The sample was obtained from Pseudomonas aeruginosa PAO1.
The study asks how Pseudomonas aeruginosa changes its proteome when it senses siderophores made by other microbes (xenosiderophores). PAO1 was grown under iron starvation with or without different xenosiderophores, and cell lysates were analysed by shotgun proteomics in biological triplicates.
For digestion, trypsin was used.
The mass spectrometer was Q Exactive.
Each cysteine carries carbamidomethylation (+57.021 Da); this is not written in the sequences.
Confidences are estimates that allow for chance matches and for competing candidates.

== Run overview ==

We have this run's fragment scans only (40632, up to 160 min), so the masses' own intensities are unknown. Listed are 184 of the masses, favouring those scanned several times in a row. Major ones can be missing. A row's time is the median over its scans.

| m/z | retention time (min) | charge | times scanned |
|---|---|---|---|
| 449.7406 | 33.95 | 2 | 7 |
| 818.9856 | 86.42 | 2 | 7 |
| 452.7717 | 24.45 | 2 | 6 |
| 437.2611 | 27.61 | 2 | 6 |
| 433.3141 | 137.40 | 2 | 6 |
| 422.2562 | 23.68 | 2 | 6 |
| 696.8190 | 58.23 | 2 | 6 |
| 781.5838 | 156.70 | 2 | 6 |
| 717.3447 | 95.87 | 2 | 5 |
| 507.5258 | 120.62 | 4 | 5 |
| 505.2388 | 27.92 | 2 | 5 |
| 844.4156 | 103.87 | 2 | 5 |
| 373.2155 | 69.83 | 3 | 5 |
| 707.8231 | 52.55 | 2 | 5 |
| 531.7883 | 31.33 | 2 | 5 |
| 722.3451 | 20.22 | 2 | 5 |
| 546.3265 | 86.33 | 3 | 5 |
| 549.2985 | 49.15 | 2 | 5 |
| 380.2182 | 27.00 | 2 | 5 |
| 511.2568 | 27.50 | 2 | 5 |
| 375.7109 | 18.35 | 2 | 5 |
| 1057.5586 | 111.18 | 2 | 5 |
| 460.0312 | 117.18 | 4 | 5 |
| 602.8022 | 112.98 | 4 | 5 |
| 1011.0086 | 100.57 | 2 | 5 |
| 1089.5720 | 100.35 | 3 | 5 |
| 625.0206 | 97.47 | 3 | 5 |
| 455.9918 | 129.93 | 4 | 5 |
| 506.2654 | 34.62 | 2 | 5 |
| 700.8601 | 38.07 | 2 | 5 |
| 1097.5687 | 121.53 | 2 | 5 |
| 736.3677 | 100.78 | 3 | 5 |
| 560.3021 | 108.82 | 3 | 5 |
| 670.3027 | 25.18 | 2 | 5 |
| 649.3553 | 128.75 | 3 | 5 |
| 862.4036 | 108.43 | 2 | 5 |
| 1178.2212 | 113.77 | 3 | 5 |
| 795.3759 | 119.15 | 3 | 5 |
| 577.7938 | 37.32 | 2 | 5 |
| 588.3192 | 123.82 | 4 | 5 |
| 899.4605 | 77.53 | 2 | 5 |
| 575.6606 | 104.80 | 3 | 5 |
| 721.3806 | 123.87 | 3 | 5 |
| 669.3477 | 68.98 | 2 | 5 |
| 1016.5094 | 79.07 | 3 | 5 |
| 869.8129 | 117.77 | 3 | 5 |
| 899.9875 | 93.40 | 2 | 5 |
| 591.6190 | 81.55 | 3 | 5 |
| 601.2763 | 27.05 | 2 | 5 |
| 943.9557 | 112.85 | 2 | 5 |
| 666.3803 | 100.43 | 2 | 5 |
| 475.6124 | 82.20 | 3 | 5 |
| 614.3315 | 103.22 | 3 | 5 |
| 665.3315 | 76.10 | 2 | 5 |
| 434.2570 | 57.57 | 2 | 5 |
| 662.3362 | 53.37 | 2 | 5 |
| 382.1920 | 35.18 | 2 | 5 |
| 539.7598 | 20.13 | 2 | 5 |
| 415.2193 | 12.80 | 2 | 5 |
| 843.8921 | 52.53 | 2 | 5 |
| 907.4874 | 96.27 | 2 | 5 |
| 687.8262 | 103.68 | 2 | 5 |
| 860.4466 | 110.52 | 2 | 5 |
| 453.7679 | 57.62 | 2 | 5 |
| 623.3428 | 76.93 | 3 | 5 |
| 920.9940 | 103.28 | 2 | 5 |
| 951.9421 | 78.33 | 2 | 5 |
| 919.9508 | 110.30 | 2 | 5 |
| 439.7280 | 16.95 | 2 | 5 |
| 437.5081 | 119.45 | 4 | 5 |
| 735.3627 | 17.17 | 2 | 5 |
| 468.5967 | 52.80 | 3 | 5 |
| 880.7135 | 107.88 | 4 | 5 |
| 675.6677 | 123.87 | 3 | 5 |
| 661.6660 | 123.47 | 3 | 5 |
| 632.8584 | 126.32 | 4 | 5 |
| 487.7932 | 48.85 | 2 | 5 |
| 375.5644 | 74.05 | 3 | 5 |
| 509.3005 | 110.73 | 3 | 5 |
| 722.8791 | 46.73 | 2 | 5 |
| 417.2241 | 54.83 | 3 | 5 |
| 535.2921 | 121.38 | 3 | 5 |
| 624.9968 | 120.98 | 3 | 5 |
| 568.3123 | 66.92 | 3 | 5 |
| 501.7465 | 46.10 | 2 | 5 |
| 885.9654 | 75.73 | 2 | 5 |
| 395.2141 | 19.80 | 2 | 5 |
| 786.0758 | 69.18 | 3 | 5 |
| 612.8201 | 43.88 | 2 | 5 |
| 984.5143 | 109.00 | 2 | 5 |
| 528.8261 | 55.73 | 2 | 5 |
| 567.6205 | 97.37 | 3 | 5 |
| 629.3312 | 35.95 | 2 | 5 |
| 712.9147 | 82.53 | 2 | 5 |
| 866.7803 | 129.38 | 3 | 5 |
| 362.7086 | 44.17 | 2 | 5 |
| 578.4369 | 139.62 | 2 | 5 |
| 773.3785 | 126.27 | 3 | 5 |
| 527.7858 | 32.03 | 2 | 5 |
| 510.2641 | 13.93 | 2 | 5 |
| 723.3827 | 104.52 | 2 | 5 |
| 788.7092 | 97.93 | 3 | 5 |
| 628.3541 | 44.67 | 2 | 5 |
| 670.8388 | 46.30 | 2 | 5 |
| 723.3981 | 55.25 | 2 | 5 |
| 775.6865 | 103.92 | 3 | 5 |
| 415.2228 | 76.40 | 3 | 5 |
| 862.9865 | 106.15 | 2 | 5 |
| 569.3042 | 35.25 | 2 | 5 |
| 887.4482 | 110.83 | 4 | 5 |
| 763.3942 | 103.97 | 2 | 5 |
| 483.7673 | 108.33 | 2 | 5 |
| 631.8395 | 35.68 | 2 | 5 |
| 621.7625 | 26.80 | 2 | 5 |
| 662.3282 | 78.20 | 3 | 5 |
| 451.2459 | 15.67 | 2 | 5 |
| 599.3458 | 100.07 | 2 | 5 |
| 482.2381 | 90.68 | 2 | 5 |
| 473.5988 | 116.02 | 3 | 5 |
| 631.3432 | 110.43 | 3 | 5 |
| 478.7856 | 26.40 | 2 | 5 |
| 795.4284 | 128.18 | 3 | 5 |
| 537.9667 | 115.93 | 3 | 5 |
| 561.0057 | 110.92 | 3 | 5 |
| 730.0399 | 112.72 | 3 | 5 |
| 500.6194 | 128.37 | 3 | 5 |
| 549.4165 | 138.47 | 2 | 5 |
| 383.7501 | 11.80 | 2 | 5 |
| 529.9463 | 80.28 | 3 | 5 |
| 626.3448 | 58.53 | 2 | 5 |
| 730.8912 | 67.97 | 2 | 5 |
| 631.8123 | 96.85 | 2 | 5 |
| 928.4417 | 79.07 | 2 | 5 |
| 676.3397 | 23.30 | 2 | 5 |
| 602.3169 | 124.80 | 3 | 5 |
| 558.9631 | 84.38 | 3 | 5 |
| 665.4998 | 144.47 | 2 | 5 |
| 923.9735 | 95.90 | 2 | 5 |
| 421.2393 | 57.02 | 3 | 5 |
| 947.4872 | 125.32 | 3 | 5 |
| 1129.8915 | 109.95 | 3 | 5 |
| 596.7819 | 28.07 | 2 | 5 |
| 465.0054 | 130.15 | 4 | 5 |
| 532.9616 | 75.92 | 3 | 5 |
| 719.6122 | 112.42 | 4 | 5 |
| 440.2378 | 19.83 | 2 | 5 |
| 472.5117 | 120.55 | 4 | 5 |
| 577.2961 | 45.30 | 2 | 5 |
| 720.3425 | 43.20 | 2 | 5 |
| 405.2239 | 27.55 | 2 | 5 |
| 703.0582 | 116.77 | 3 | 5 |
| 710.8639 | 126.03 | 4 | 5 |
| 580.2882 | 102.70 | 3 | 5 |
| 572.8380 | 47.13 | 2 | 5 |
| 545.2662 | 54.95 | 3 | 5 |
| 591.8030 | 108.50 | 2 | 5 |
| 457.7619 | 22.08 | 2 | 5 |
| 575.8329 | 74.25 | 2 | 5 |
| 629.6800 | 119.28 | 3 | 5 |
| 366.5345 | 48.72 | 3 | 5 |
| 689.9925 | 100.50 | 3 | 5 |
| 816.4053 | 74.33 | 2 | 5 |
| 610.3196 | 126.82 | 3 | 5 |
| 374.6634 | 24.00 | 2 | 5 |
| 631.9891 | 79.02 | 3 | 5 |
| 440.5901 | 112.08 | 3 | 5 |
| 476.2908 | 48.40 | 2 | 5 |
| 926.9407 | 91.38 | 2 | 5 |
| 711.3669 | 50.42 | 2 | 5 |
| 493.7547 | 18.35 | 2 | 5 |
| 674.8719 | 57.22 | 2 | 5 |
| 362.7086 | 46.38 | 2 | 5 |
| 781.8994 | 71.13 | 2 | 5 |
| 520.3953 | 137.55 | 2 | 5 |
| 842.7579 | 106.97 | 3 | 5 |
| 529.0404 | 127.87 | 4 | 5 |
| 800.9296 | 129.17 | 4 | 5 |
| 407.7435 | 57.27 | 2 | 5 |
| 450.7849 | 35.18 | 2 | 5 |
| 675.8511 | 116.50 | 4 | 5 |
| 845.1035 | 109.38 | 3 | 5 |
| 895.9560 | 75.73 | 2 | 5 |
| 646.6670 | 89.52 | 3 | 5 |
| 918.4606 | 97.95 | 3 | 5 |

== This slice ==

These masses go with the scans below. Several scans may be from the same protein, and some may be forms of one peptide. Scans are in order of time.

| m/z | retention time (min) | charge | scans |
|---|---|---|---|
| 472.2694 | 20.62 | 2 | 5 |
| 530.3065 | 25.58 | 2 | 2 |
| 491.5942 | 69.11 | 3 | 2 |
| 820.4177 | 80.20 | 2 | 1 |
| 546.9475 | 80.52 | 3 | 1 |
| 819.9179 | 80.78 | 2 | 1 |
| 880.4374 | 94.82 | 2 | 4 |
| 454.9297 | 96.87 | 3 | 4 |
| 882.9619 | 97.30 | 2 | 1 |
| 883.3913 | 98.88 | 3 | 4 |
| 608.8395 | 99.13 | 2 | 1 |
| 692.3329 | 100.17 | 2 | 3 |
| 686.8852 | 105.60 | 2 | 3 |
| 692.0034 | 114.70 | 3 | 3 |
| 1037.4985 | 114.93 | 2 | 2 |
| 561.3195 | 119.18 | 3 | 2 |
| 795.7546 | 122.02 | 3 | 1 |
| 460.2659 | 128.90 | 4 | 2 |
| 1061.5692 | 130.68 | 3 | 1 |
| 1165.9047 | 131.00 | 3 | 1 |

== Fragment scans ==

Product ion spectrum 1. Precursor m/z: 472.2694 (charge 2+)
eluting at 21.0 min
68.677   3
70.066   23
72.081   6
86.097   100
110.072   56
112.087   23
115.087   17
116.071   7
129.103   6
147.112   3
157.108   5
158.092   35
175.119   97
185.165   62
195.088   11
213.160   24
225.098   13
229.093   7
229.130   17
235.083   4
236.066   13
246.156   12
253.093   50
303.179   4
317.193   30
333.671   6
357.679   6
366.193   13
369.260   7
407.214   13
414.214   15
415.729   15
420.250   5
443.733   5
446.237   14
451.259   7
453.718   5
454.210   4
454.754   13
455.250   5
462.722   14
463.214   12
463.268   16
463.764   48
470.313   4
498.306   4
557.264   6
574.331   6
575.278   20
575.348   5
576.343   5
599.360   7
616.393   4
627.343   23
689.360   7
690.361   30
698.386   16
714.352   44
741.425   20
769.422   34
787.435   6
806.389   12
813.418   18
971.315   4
Assigned peaks: 175.119 is y1, 246.156 is y2, 317.193 is y3, 446.237 is y4, 575.278 is y5, 366.193 is y6 2+, 415.729 is y7 2+, 213.160 is b2, 369.260 is b3, 498.306 is b4, 627.343 is b5, 698.386 is b6, 769.422 is b7, 157.108 is y1-H2O, 158.092 is y1-NH3, 229.130 is y2-NH3, 557.264 is y5-H2O, 714.352 is y6-NH3, 357.679 is y6-NH3 2+, 813.418 is y7-NH3, 407.214 is y7-NH3 2+, 185.165 is a2, 741.425 is a7, 463.268 is precursor-H2O 2+, 463.764 is precursor-NH3 2+, 72.081 is imm V, 86.097 is imm L/I, 112.087 is imm R-NH3
Best candidate: IVREEAAR (confidence 90%)
Protein: Small ribosomal subunit protein uS2 (rpsB, O82850)

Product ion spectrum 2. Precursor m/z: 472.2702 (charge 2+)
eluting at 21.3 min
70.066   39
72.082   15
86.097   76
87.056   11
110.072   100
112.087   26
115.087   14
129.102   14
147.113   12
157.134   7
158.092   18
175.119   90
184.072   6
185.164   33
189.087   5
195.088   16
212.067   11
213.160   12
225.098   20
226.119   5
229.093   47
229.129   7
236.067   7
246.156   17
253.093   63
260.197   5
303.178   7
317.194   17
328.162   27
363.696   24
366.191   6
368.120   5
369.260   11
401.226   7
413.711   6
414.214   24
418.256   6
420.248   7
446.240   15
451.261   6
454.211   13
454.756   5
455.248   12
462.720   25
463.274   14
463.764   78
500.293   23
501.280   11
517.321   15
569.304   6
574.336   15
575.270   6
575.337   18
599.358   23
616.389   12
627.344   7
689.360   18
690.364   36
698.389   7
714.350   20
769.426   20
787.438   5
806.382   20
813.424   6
Same precursor as scan 1 and at about the same time. Shared peaks include scan 1's b6, b7, y1, y2, y3, y4, y5 and y6 2+.
Assigned peaks: 175.119 is y1, 246.156 is y2, 317.194 is y3, 446.240 is y4, 575.270 is y5, 366.191 is y6 2+, 213.160 is b2, 369.260 is b3, 627.344 is b5, 698.389 is b6, 769.426 is b7, 158.092 is y1-NH3, 229.129 is y2-NH3, 714.350 is y6-NH3, 813.424 is y7-NH3, 185.164 is a2, 463.764 is precursor-NH3 2+, 72.082 is imm V, 86.097 is imm L/I, 112.087 is imm R-NH3
Best candidate: IVREEAAR (confidence 90%)
Protein: Small ribosomal subunit protein uS2 (rpsB, O82850)
Further peaks fit a co-eluting peptide: NNVVVSRR (2+, m/z 472.27): 229.093 is b2, 328.162 is b3, 418.256 is y3, 517.321 is y4, 616.389 is y5

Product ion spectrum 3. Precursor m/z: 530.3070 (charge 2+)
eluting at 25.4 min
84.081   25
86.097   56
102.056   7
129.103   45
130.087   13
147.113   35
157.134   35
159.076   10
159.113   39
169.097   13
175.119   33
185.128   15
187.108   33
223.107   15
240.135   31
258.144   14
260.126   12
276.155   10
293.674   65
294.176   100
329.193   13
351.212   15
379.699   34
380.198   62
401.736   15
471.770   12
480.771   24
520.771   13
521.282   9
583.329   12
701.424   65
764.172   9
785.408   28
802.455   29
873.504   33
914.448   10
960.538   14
Assigned peaks: 147.113 is y1, 701.424 is y6, 351.212 is y6 2+, 802.455 is y7, 401.736 is y7 2+, 873.504 is y8, 960.538 is y9, 480.771 is y9 2+, 187.108 is b2, 258.144 is b3, 785.408 is b8, 129.103 is y1-H2O, 130.087 is y1-NH3, 294.176 is y5-NH3 2+, 471.770 is y9-H2O 2+, 169.097 is b2-H2O, 240.135 is b3-H2O, 159.113 is a2, 159.076 is int(SA), 260.126 is int(SAT), 84.081 is imm K-NH3, 102.056 is imm E
Best candidate: VSATPETVKK (confidence 99%)
Protein: NAD(P) transhydrogenase subunit alpha part 1 (pntAA, Q14T74)

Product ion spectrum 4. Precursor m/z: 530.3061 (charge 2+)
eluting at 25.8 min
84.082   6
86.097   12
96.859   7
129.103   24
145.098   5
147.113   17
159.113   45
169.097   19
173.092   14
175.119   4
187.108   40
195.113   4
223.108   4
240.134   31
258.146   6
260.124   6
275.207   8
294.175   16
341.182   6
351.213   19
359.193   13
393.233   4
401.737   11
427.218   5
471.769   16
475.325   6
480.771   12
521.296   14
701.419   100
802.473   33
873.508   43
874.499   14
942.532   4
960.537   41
The same precursor as scan 3 and at about the same time. Shared peaks include scan 3's y1, y6, y6 2+, y7, y7 2+, y8, y9 and y9 2+.
Assigned peaks: 147.113 is y1, 275.207 is y2, 475.325 is y4, 701.419 is y6, 351.213 is y6 2+, 802.473 is y7, 401.737 is y7 2+, 873.508 is y8, 960.537 is y9, 480.771 is y9 2+, 187.108 is b2, 258.146 is b3, 359.193 is b4, 129.103 is y1-H2O, 294.175 is y5-NH3 2+, 942.532 is y9-H2O, 471.769 is y9-H2O 2+, 169.097 is b2-H2O, 240.134 is b3-H2O, 341.182 is b4-H2O, 159.113 is a2, 521.296 is precursor-H2O 2+, 145.098 is int(AT-CO), 173.092 is int(AT), 260.124 is int(SAT), 427.218 is int(PETV), 84.082 is imm K-NH3
Best candidate: VSATPETVKK (confidence 99%)
Protein: NAD(P) transhydrogenase subunit alpha part 1 (pntAA, Q14T74)

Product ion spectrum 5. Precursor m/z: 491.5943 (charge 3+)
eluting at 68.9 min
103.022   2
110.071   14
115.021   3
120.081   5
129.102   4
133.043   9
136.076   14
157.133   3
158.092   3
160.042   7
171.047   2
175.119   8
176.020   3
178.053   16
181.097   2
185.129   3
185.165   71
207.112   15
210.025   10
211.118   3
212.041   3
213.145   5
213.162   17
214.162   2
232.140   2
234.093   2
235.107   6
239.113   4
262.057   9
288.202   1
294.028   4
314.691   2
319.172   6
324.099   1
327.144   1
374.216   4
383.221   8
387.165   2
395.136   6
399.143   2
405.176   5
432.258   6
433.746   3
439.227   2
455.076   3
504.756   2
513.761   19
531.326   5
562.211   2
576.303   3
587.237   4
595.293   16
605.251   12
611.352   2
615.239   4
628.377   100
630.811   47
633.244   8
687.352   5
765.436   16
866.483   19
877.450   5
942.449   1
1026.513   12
Assigned peaks: 175.119 is y1, 232.140 is y2, 319.172 is y3, 432.258 is y4, 531.326 is y5, 628.377 is y6, 314.691 is y6 2+, 765.436 is y7, 383.221 is y7 2+, 866.483 is y8, 433.746 is y8 2+, 1026.513 is y9, 513.761 is y9 2+, 595.293 is y10 2+, 630.811 is y11 2+, 687.352 is y12 2+, 213.162 is b2, 942.449 is b8, 158.092 is y1-NH3, 611.352 is y6-NH3, 374.216 is y7-H2O 2+, 504.756 is y9-H2O 2+, 185.165 is a2, 157.133 is int(IA-CO), 185.129 is int(IA), 207.112 is int(AY-CO), 211.118 is int(TH-CO), 235.107 is int(AY), 239.113 is int(TH), 324.099 is int(YC), 395.136 is int(AYC), 399.143 is int(CTH), 562.211 is int(YCTH), 110.071 is imm H, 133.043 is imm C(cam), 136.076 is imm Y
Best candidate: VIAYCTHPVLSGR (confidence 99%)
Protein: Ribose-phosphate pyrophosphokinase (prs, Q9HVC5)

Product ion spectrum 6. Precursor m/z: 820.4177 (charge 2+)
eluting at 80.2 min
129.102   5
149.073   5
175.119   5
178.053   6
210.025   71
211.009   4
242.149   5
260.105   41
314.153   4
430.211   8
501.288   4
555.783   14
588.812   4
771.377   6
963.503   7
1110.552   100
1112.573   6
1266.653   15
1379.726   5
Assigned peaks: 175.119 is y1, 771.377 is y7, 1110.552 is y10, 555.783 is y10 2+, 1266.653 is y12, 1379.726 is y13, 260.105 is b2, 430.211 is b4, 242.149 is int(QI)
Best candidate: MQIGVPLETHAGETR selected as M+1 (confidence 90%)
Protein: NAD(P) transhydrogenase subunit alpha part 1 (pntAA, Q14T74)

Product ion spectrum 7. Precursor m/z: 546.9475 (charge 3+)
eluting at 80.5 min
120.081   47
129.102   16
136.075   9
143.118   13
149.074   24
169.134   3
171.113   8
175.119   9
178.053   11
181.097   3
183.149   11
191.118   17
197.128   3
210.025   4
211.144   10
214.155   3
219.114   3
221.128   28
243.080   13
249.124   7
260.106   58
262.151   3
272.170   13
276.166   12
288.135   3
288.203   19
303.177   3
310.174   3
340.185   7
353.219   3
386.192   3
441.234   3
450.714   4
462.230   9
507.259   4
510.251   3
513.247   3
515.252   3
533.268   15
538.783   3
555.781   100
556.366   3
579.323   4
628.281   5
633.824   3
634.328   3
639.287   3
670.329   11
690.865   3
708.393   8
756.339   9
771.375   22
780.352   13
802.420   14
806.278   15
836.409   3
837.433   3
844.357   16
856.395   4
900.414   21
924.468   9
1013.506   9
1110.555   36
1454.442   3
Assigned peaks: 175.119 is y1, 276.166 is y2, 462.230 is y4, 533.268 is y5, 670.329 is y6, 771.375 is y7, 386.192 is y7 2+, 900.414 is y8, 450.714 is y8 2+, 1013.506 is y9, 507.259 is y9 2+, 1110.555 is y10, 555.781 is y10 2+, 633.824 is y12 2+, 260.106 is b2, 515.252 is y5-H2O, 243.080 is b2-NH3, 143.118 is int(IG-CO), 169.134 is int(VP-CO), 171.113 is int(IG), 183.149 is int(PL-CO), 197.128 is int(VP), 211.144 is int(PL), 340.185 is int(PLE), 441.234 is int(PLET), 634.328 is y12 2+ isotope
Best candidate: MQIGVPLETHAGETR (confidence 99%)
Protein: NAD(P) transhydrogenase subunit alpha part 1 (pntAA, Q14T74)

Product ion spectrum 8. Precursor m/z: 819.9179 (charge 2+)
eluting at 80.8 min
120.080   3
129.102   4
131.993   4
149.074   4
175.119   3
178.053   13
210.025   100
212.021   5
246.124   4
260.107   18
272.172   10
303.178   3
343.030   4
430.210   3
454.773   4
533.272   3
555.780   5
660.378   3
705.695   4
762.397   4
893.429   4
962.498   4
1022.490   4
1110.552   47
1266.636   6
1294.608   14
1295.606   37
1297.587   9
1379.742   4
The same neutral mass as scan 7, at another charge and at about the same time. The peaks in common include that scan's b2, y1, y5, y10 and y10 2+.
Assigned peaks: 175.119 is y1, 533.272 is y5, 1110.552 is y10, 555.780 is y10 2+, 1266.636 is y12, 1379.742 is y13, 260.107 is b2, 430.210 is b4
Best candidate: MQIGVPLETHAGETR (confidence 90%)
Protein: NAD(P) transhydrogenase subunit alpha part 1 (pntAA, Q14T74)

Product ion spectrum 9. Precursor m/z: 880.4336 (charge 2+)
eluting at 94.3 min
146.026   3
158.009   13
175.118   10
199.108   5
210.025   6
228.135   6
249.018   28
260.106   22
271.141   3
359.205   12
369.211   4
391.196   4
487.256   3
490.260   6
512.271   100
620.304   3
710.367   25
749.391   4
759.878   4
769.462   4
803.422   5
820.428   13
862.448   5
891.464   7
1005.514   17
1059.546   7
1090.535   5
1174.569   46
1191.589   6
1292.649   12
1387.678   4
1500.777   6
Assigned peaks: none
Best candidate: no confident match
Several fragments fit a peptide of similar m/z: AIGPETWNAAYVQPSR (2+, m/z 880.44): 175.118 is y1, 359.205 is y3, 749.391 is y6, 820.428 is y7, 891.464 is y8, 1005.514 is y9, 1191.589 is y10

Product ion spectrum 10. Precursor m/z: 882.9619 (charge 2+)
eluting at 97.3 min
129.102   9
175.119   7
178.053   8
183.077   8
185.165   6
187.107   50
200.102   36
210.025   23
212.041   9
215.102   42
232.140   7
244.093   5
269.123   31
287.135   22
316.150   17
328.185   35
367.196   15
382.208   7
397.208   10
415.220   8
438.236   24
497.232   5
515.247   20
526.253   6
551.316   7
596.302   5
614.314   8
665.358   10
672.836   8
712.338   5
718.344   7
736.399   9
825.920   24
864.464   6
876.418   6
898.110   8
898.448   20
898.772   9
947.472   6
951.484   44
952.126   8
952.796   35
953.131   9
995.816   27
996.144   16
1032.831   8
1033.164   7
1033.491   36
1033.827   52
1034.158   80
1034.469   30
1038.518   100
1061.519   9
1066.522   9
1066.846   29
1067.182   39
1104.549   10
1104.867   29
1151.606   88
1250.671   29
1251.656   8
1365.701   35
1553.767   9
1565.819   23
Assigned peaks: 367.196 is y3, 438.236 is y4, 551.316 is y5, 665.358 is y6, 736.399 is y7, 864.464 is y8, 951.484 is y9, 1038.518 is y10, 1151.606 is y11, 1250.671 is y12, 1365.701 is y13, 1565.819 is y15, 200.102 is b2, 287.135 is b3, 515.247 is b5, 614.314 is b6, 129.102 is y1-H2O, 183.077 is b2-NH3, 269.123 is b3-H2O, 382.208 is b4-H2O, 497.232 is b5-H2O, 596.302 is b6-H2O, 187.107 is int(DV-CO), 215.102 is int(DV), 316.150 is int(SLD), 328.185 is int(LDV), 415.220 is int(SLDV)
Best candidate: AQSLDVLSSQANIAGYK (confidence 99%)
Protein: NAD(P) transhydrogenase subunit alpha part 1 (pntAA, Q14T74)

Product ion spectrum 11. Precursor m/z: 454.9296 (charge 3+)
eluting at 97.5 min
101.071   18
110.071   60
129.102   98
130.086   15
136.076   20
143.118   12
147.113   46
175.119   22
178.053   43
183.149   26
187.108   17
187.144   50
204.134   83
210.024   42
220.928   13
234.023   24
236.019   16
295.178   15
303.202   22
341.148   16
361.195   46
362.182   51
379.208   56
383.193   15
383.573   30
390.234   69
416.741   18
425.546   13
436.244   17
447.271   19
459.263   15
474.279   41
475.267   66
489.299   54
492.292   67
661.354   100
Assigned peaks: 147.113 is y1, 204.134 is y2, 303.202 is y3, 390.234 is y4, 489.299 is y5, 661.354 is y7, 436.244 is y9 2+, 379.208 is b3, 492.292 is b4, 295.178 is b5 2+, 129.102 is y1-H2O, 130.086 is y1-NH3, 187.108 is y2-NH3, 361.195 is b3-H2O, 362.182 is b3-NH3, 474.279 is b4-H2O, 475.267 is b4-NH3, 101.071 is a1, 383.193 is int(PLGD), 110.071 is imm H
Best candidate: QLHIPLGDVSVGK (confidence 99%)
Protein: Ribose-phosphate pyrophosphokinase (prs, Q9HVC5)

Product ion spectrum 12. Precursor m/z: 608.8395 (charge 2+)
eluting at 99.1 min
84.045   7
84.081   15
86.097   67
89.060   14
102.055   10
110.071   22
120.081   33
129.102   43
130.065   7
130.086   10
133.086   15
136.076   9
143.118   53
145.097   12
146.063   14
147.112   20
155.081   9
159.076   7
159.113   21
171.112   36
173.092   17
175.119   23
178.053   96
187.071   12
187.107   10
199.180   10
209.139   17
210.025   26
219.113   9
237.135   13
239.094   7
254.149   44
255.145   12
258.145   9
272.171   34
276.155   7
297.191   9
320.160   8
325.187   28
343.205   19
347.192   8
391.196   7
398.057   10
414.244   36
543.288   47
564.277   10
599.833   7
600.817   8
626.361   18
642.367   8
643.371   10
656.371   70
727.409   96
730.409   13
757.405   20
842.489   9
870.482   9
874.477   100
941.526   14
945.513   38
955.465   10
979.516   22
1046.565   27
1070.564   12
Assigned peaks: 175.119 is y1, 272.171 is y2, 343.205 is y3, 414.244 is y4, 543.288 is y5, 656.371 is y6, 727.409 is y7, 1046.565 is y10, 171.112 is b2, 255.145 is y2-NH3, 254.149 is b3-H2O, 325.187 is b4-H2O, 143.118 is a2, 599.833 is precursor-H2O 2+, 145.097 is int(TA-CO), 155.081 is int(TA-H2O), 173.092 is int(TA), 219.113 is int(AF), 320.160 is int(TAF), 391.196 is int(TAFA), 84.045 is imm E-H2O, 86.097 is imm L/I, 102.055 is imm E, 120.081 is imm F
Best candidate: GITAFALEAAPR (confidence 99%)
Protein: NAD(P) transhydrogenase subunit alpha part 1 (pntAA, Q14T74)

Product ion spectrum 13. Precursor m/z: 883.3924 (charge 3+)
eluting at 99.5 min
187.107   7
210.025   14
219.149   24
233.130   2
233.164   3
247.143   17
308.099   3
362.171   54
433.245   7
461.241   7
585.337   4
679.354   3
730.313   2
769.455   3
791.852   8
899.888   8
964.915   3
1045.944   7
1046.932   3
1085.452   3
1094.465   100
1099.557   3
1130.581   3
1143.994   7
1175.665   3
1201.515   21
Assigned peaks: 679.354 is y7, 791.852 is y14 2+, 899.888 is y16 2+, 1045.944 is y18 2+, 1094.465 is y19 2+, 1143.994 is y20 2+, 1201.515 is y21 2+, 247.143 is b2, 362.171 is b3, 461.241 is b4, 1085.452 is y19-H2O 2+, 219.149 is a2, 433.245 is a4
Best candidate: FVDVPYETDEERECAEGVGGYAR (confidence 90%)
Protein: NAD(P) transhydrogenase subunit alpha part 1 (pntAA, Q14T74)

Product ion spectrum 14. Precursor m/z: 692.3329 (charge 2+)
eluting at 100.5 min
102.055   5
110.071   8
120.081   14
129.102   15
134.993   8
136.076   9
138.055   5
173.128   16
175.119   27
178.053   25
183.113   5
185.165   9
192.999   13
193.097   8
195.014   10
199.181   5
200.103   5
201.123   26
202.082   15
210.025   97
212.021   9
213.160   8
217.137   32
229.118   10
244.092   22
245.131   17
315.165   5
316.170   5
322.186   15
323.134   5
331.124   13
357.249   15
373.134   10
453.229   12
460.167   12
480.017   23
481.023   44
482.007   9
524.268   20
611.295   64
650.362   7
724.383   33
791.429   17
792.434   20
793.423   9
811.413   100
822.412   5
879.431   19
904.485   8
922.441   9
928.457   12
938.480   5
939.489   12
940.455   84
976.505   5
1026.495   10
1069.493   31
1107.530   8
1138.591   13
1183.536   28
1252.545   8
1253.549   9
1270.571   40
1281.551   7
Assigned peaks: 175.119 is y1, 322.186 is y2, 453.229 is y3, 524.268 is y4, 611.295 is y5, 724.383 is y6, 811.413 is y7, 940.455 is y8, 1069.493 is y9, 1183.536 is y10, 1270.571 is y11, 201.123 is b2, 315.165 is b3, 922.441 is y8-H2O, 1252.545 is y11-H2O, 1253.549 is y11-NH3, 183.113 is b2-H2O, 173.128 is a2, 202.082 is int(SN), 244.092 is int(NE), 331.124 is int(SNE), 373.134 is int(NEE), 460.167 is int(SNEE), 102.055 is imm E, 120.081 is imm F
Best candidate: ISNEESISAMFR (confidence 99%)
Protein: Ribose-phosphate pyrophosphokinase (prs, Q9HVC5)

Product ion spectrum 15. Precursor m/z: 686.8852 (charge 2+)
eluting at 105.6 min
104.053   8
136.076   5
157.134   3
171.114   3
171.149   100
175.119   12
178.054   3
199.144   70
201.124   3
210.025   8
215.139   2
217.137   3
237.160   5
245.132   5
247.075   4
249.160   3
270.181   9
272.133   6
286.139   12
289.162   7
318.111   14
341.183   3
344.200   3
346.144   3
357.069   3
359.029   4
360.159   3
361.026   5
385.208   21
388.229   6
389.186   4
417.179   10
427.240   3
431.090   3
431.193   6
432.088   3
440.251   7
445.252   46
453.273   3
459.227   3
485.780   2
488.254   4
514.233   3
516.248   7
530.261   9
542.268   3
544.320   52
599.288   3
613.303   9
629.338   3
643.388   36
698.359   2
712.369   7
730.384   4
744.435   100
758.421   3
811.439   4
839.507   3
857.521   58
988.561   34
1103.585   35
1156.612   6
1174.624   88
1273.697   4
Assigned peaks: 175.119 is y1, 289.162 is y2, 388.229 is y3, 445.252 is y4, 544.320 is y5, 643.388 is y6, 744.435 is y7, 857.521 is y8, 988.561 is y9, 1103.585 is y10, 1174.624 is y11, 1273.697 is y12, 199.144 is b2, 270.181 is b3, 385.208 is b4, 516.248 is b5, 629.338 is b6, 730.384 is b7, 272.133 is y2-NH3, 427.240 is y4-H2O, 839.507 is y8-H2O, 485.780 is y9-H2O 2+, 1156.612 is y11-H2O, 712.369 is b7-H2O, 811.439 is b8-H2O, 171.149 is a2, 488.254 is a5, 171.114 is int(VA), 201.124 is int(TV), 215.139 is int(LT), 217.137 is int(ML-CO), 245.132 is int(ML), 247.075 is int(DM), 286.139 is int(VAD), 318.111 is int(ADM), 360.159 is int(DML), 417.179 is int(VADM), 431.193 is int(ADML), 104.053 is imm M
Best candidate: VVADMLTVVGVNR (confidence 99%)
Protein: Ribose-phosphate pyrophosphokinase (prs, Q9HVC5)

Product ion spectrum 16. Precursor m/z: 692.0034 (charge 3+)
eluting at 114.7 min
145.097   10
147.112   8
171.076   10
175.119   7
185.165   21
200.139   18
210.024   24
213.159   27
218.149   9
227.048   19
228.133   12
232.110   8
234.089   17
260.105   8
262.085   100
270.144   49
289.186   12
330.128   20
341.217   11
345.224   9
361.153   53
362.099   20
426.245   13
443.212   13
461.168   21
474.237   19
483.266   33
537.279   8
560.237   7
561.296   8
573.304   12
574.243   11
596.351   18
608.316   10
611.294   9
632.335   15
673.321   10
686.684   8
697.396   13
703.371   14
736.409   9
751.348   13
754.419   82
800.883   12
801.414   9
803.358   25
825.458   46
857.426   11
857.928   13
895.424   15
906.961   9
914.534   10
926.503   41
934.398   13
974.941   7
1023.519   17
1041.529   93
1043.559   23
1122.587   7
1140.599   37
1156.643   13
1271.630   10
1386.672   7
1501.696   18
Assigned peaks: 147.112 is y1, 218.149 is y2, 289.186 is y3, 145.097 is y3 2+, 426.245 is y4, 483.266 is y5, 596.351 is y6, 697.396 is y7, 754.419 is y8, 825.458 is y9, 926.503 is y10, 1041.529 is y11, 1140.599 is y12, 1271.630 is y13, 1386.672 is y14, 1501.696 is y15, 751.348 is y15 2+, 800.883 is y16 2+, 857.426 is y17 2+, 906.961 is y18 2+, 262.085 is b2, 361.153 is b3, 474.237 is b4, 573.304 is b5, 803.358 is b7, 934.398 is b8, 200.139 is y2-H2O, 736.409 is y8-H2O, 1023.519 is y11-H2O, 1122.587 is y12-H2O, 234.089 is a2, 185.165 is int(VL-CO), 213.159 is int(VL), 232.110 is int(CV-CO), 260.105 is int(CV), 330.128 is int(VDD), 362.099 is int(DDM), 443.212 is int(LVDD), 461.168 is int(VDDM), 857.928 is y17 2+ isotope
Best candidate: TCVLVDDMVDTAGTLGHAAK (confidence 99%)
Protein: Ribose-phosphate pyrophosphokinase (prs, Q9HVC5)

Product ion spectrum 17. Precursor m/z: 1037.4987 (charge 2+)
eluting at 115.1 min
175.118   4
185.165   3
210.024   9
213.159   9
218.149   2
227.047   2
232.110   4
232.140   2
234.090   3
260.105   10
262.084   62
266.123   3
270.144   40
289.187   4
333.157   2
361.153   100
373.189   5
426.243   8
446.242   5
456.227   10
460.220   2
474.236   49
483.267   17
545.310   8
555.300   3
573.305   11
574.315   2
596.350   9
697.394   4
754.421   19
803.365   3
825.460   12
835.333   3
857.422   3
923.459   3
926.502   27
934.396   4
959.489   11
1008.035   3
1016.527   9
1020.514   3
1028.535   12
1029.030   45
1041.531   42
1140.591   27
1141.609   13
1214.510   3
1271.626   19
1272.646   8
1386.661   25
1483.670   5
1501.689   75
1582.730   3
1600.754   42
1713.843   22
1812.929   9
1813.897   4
Same neutral mass as scan 16, at another charge and at about the same time. Recurring here: that scan's y9, y10, y11, y12, y13, y14, y15 and y17 2+.
Assigned peaks: 218.149 is y2, 289.187 is y3, 426.243 is y4, 483.267 is y5, 596.350 is y6, 697.394 is y7, 754.421 is y8, 825.460 is y9, 926.502 is y10, 1041.531 is y11, 1140.591 is y12, 1271.626 is y13, 1386.661 is y14, 1501.689 is y15, 1600.754 is y16, 1713.843 is y17, 857.422 is y17 2+, 1812.929 is y18, 262.084 is b2, 361.153 is b3, 474.236 is b4, 573.305 is b5, 803.365 is b7, 934.396 is b8, 1483.670 is y15-H2O, 1582.730 is y16-H2O, 456.227 is b4-H2O, 555.300 is b5-H2O, 234.090 is a2, 333.157 is a3, 446.242 is a4, 545.310 is a5, 185.165 is int(VL-CO), 213.159 is int(VL), 232.110 is int(CV-CO), 260.105 is int(CV), 266.123 is int(GHA), 373.189 is int(CVL)
Best candidate: TCVLVDDMVDTAGTLGHAAK (confidence 99%)
Protein: Ribose-phosphate pyrophosphokinase (prs, Q9HVC5)

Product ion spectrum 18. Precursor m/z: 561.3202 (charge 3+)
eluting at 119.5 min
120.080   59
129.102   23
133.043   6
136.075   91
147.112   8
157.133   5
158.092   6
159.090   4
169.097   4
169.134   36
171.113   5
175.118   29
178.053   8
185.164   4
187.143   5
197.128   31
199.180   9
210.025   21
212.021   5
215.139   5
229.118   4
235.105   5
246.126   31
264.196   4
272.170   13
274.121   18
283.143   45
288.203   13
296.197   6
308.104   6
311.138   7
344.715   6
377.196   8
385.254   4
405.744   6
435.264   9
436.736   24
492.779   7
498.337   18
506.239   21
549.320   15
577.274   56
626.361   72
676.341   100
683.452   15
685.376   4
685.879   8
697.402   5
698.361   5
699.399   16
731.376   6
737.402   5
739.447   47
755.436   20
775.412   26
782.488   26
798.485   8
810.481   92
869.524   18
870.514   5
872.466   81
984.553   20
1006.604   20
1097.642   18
Assigned peaks: 175.118 is y1, 377.196 is y3, 506.239 is y4, 577.274 is y5, 676.341 is y6, 775.412 is y7, 872.466 is y8, 436.736 is y8 2+, 626.361 is b5, 739.447 is b6, 810.481 is b7, 405.744 is b7 2+, 1006.604 is b9, 158.092 is y1-NH3, 698.361 is y13-NH3 2+, 782.488 is a7, 169.097 is int(AP), 169.134 is int(PV-CO), 171.113 is int(VA), 197.128 is int(PV), 229.118 is int(LD), 296.197 is int(PVV)
Best candidate: IRQLDIAPVVAEAMR (confidence 99%)
Protein: Ribose-phosphate pyrophosphokinase (prs, Q9HVC5)

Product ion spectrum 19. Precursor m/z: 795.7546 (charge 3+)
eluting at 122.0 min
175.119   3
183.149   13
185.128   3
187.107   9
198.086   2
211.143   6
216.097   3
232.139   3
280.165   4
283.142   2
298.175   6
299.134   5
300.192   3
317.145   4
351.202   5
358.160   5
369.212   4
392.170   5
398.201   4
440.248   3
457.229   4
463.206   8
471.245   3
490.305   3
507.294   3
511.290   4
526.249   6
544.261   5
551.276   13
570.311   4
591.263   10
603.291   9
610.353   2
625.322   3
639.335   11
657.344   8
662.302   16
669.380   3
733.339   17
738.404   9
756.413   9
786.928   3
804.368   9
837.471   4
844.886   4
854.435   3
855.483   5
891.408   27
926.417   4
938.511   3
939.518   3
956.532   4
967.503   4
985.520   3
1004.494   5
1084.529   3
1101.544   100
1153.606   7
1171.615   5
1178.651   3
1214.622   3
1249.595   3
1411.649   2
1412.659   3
Assigned peaks: 175.119 is y1, 232.139 is y2, 392.170 is y3, 463.206 is y4, 591.263 is y5, 662.302 is y6, 733.339 is y7, 804.368 is y8, 891.408 is y9, 1004.494 is y10, 1101.544 is y11, 551.276 is y11 2+, 1214.622 is y12, 187.107 is b2, 300.192 is b3, 544.261 is b5, 657.344 is b6, 756.413 is b7, 855.483 is b8, 956.532 is b9, 1171.615 is b11, 1084.529 is y11-NH3, 526.249 is b5-H2O, 639.335 is b6-H2O, 738.404 is b7-H2O, 837.471 is b8-H2O, 938.511 is b9-H2O, 1153.606 is b11-H2O, 183.149 is int(IP-CO), 198.086 is int(TN-H2O), 211.143 is int(IP), 216.097 is int(TN), 280.165 is int(PLS-H2O), 298.175 is int(PLS), 299.134 is int(TNT-H2O), 317.145 is int(TNT), 358.160 is int(LDE), 369.212 is int(PLSA), 440.248 is int(PLSAA), 457.229 is int(VLDE), 471.245 is int(LDEL)
Best candidate: SVLDELVVTNTIPLSAAAQACGR (confidence 99%)
Protein: Ribose-phosphate pyrophosphokinase (prs, Q9HVC5)

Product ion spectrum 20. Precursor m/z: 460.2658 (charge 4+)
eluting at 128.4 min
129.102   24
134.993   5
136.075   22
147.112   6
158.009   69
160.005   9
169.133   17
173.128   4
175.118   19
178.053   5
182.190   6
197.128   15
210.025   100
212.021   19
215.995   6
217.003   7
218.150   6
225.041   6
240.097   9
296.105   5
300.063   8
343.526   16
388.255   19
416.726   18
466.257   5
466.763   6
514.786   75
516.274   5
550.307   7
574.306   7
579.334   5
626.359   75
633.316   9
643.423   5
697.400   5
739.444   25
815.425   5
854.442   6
Against scan 18, the neutral mass is about 156.10 Da heavier. The peaks in common include scan 18's b5, b6 and y1. Shifted by that mass, divided by the ion's charge: that scan's y8 2+ to 514.786 (y9 2+ here).
Assigned peaks: 175.118 is y1, 416.726 is y7 2+, 466.257 is y8 2+, 514.786 is y9 2+, 343.526 is y9 3+, 550.307 is y10 2+, 626.359 is b5, 739.444 is b6, 516.274 is y4-NH3, 466.763 is y8 2+ isotope
Best candidate: IRQLDIAPVVAEAMRR (confidence 90%)
Protein: Ribose-phosphate pyrophosphokinase (prs, Q9HVC5)

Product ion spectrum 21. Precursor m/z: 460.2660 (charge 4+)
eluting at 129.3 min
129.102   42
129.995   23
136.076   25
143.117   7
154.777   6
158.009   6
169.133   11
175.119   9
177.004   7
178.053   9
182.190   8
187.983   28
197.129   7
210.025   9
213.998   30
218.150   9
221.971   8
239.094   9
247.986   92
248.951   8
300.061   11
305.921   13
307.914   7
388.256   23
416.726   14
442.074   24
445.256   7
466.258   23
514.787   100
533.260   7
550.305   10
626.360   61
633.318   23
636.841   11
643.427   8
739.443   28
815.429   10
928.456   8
The same precursor as scan 20. Recurring here: scan 20's b5, b6, y1, y7 2+, y8 2+, y9 2+ and y10 2+.
Assigned peaks: 175.119 is y1, 416.726 is y7 2+, 466.258 is y8 2+, 514.787 is y9 2+, 550.305 is y10 2+, 626.360 is b5, 739.443 is b6
Best candidate: IRQLDIAPVVAEAMRR (confidence 90%)
Protein: Ribose-phosphate pyrophosphokinase (prs, Q9HVC5)

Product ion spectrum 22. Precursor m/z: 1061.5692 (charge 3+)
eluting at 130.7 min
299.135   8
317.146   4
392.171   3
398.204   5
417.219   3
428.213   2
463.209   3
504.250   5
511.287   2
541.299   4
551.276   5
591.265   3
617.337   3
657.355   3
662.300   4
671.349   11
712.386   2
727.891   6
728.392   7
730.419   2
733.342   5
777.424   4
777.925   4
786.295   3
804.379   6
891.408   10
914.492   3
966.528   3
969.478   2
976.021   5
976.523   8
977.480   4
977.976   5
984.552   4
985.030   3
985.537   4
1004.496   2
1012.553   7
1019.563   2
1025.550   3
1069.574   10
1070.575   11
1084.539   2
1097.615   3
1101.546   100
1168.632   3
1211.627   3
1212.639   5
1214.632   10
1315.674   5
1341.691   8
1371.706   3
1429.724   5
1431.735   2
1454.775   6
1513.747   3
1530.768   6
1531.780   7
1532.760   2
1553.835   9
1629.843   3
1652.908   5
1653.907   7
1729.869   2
Against scan 19, the neutral mass is about 797.44 Da heavier. Recurring here: that scan's y6, y7, y8, y9, y10, y11, y11 2+ and y12. Shifted by that mass: that scan's b3 to 1097.615 (b10 here), b5 to 1341.691 (b12 here), b6 to 1454.775 (b13 here), b7 to 1553.835 (b14 here), b8 to 1652.908 (b15 here).
Assigned peaks: 392.171 is y3, 463.209 is y4, 591.265 is y5, 662.300 is y6, 733.342 is y7, 804.379 is y8, 891.408 is y9, 1004.496 is y10, 1101.546 is y11, 551.276 is y11 2+, 1214.632 is y12, 1315.674 is y13, 1429.724 is y14, 1530.768 is y15, 1629.843 is y16, 428.213 is b4, 541.299 is b5, 1097.615 is b10, 1212.639 is b11, 1341.691 is b12, 671.349 is b12 2+, 1454.775 is b13, 727.891 is b13 2+, 1553.835 is b14, 777.424 is b14 2+, 1652.908 is b15, 985.030 is b18 2+, 1513.747 is y15-NH3, 966.528 is b9-H2O, 976.021 is b18-H2O 2+, 976.523 is b18-NH3 2+, 299.135 is int(TNT-H2O), 317.146 is int(TNT), 511.287 is int(PLSAAA), 728.392 is b13 2+ isotope, 777.925 is b14 2+ isotope, 985.537 is b18 2+ isotope, 1531.780 is y15 isotope, 1653.907 is b15 isotope
Best candidate: AIENIEKSVLDELVVTNTIPLSAAAQACGR (confidence 90%)
Protein: Ribose-phosphate pyrophosphokinase (prs, Q9HVC5)

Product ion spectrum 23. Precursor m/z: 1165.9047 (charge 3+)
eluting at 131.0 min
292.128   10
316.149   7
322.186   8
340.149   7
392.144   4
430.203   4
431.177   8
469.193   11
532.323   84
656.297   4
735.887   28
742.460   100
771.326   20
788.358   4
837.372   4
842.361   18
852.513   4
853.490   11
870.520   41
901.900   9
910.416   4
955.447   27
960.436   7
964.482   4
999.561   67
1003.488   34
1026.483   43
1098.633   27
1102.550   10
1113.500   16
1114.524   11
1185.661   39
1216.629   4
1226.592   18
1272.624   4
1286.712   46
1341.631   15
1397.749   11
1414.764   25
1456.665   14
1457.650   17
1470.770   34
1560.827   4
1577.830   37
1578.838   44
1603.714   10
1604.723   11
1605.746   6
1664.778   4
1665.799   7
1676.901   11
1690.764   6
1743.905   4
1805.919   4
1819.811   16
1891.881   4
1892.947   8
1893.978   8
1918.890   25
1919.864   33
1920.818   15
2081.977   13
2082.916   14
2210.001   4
Assigned peaks: 322.186 is y2, 532.323 is y4, 742.460 is y6, 870.520 is y7, 999.561 is y8, 1098.633 is y9, 1185.661 is y10, 1286.712 is y11, 1414.764 is y12, 1577.830 is y13, 1676.901 is y14, 1805.919 is y15, 1892.947 is y16, 430.203 is b4, 656.297 is b6, 771.326 is b7, 842.361 is b8, 955.447 is b9, 1026.483 is b10, 1113.500 is b11, 1226.592 is b12, 1341.631 is b13, 1456.665 is b14, 1603.714 is b15, 1690.764 is b16, 1819.811 is b17, 910.416 is b17 2+, 1918.890 is b18, 2210.001 is b20, 853.490 is y7-NH3, 1397.749 is y12-NH3, 1560.827 is y13-NH3, 837.372 is b16-NH3 2+, 901.900 is b17-NH3 2+, 292.128 is int(YQ), 316.149 is int(SLD), 431.177 is int(SLDD), 1578.838 is y13 isotope, 1604.723 is b15 isotope
Best candidate: ADRSPEDALASLDDFSEVYQTSVEQPLPLFR (confidence 99%)
Protein: DUF934 domain-containing protein (PA1837, Q9I2Q8)

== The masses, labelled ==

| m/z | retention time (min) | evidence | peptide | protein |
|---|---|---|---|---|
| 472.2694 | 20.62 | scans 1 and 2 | IVREEAAR | rpsB |
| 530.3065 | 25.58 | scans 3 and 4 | VSATPETVKK | pntAA |
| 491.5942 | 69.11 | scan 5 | VIAYCTHPVLSGR | prs |
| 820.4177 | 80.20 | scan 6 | MQIGVPLETHAGETR selected as M+1 | pntAA |
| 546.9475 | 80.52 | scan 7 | MQIGVPLETHAGETR | pntAA |
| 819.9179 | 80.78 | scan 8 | MQIGVPLETHAGETR | pntAA |
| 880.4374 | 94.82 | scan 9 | unknown | - |
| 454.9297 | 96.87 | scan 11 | QLHIPLGDVSVGK | prs |
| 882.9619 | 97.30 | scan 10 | AQSLDVLSSQANIAGYK | pntAA |
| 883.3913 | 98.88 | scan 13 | FVDVPYETDEERECAEGVGGYAR | pntAA |
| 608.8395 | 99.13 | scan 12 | GITAFALEAAPR | pntAA |
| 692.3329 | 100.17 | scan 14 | ISNEESISAMFR | prs |
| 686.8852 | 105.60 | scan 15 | VVADMLTVVGVNR | prs |
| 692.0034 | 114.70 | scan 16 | TCVLVDDMVDTAGTLGHAAK | prs |
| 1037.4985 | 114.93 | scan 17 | TCVLVDDMVDTAGTLGHAAK | prs |
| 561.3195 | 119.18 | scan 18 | IRQLDIAPVVAEAMR | prs |
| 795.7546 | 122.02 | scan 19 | SVLDELVVTNTIPLSAAAQACGR | prs |
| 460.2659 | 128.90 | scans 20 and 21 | IRQLDIAPVVAEAMRR | prs |
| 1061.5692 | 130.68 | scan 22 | AIENIEKSVLDELVVTNTIPLSAAAQACGR | prs |
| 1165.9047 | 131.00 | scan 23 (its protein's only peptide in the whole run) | ADRSPEDALASLDDFSEVYQTSVEQPLPLFR | DUF934 domain-containing protein (Q9I2Q8) (rests on one peptide) |

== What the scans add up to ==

- Scans 3, 4, 6, 7, 8, 10, 12 and 13: 5 peptides of NAD(P) transhydrogenase subunit alpha part 1 (pntAA, Q14T74). These scans cover residues 1-25, 108-119, 123-139 and 210-232 of its 372 residues.
- Scans 5, 11, 14, 15, 16, 17, 18, 19, 20, 21 and 22: 9 peptides of Ribose-phosphate pyrophosphokinase (prs, Q9HVC5). These scans cover residues 22-34, 112-124, 214-233 and 243-313 of its 313 residues.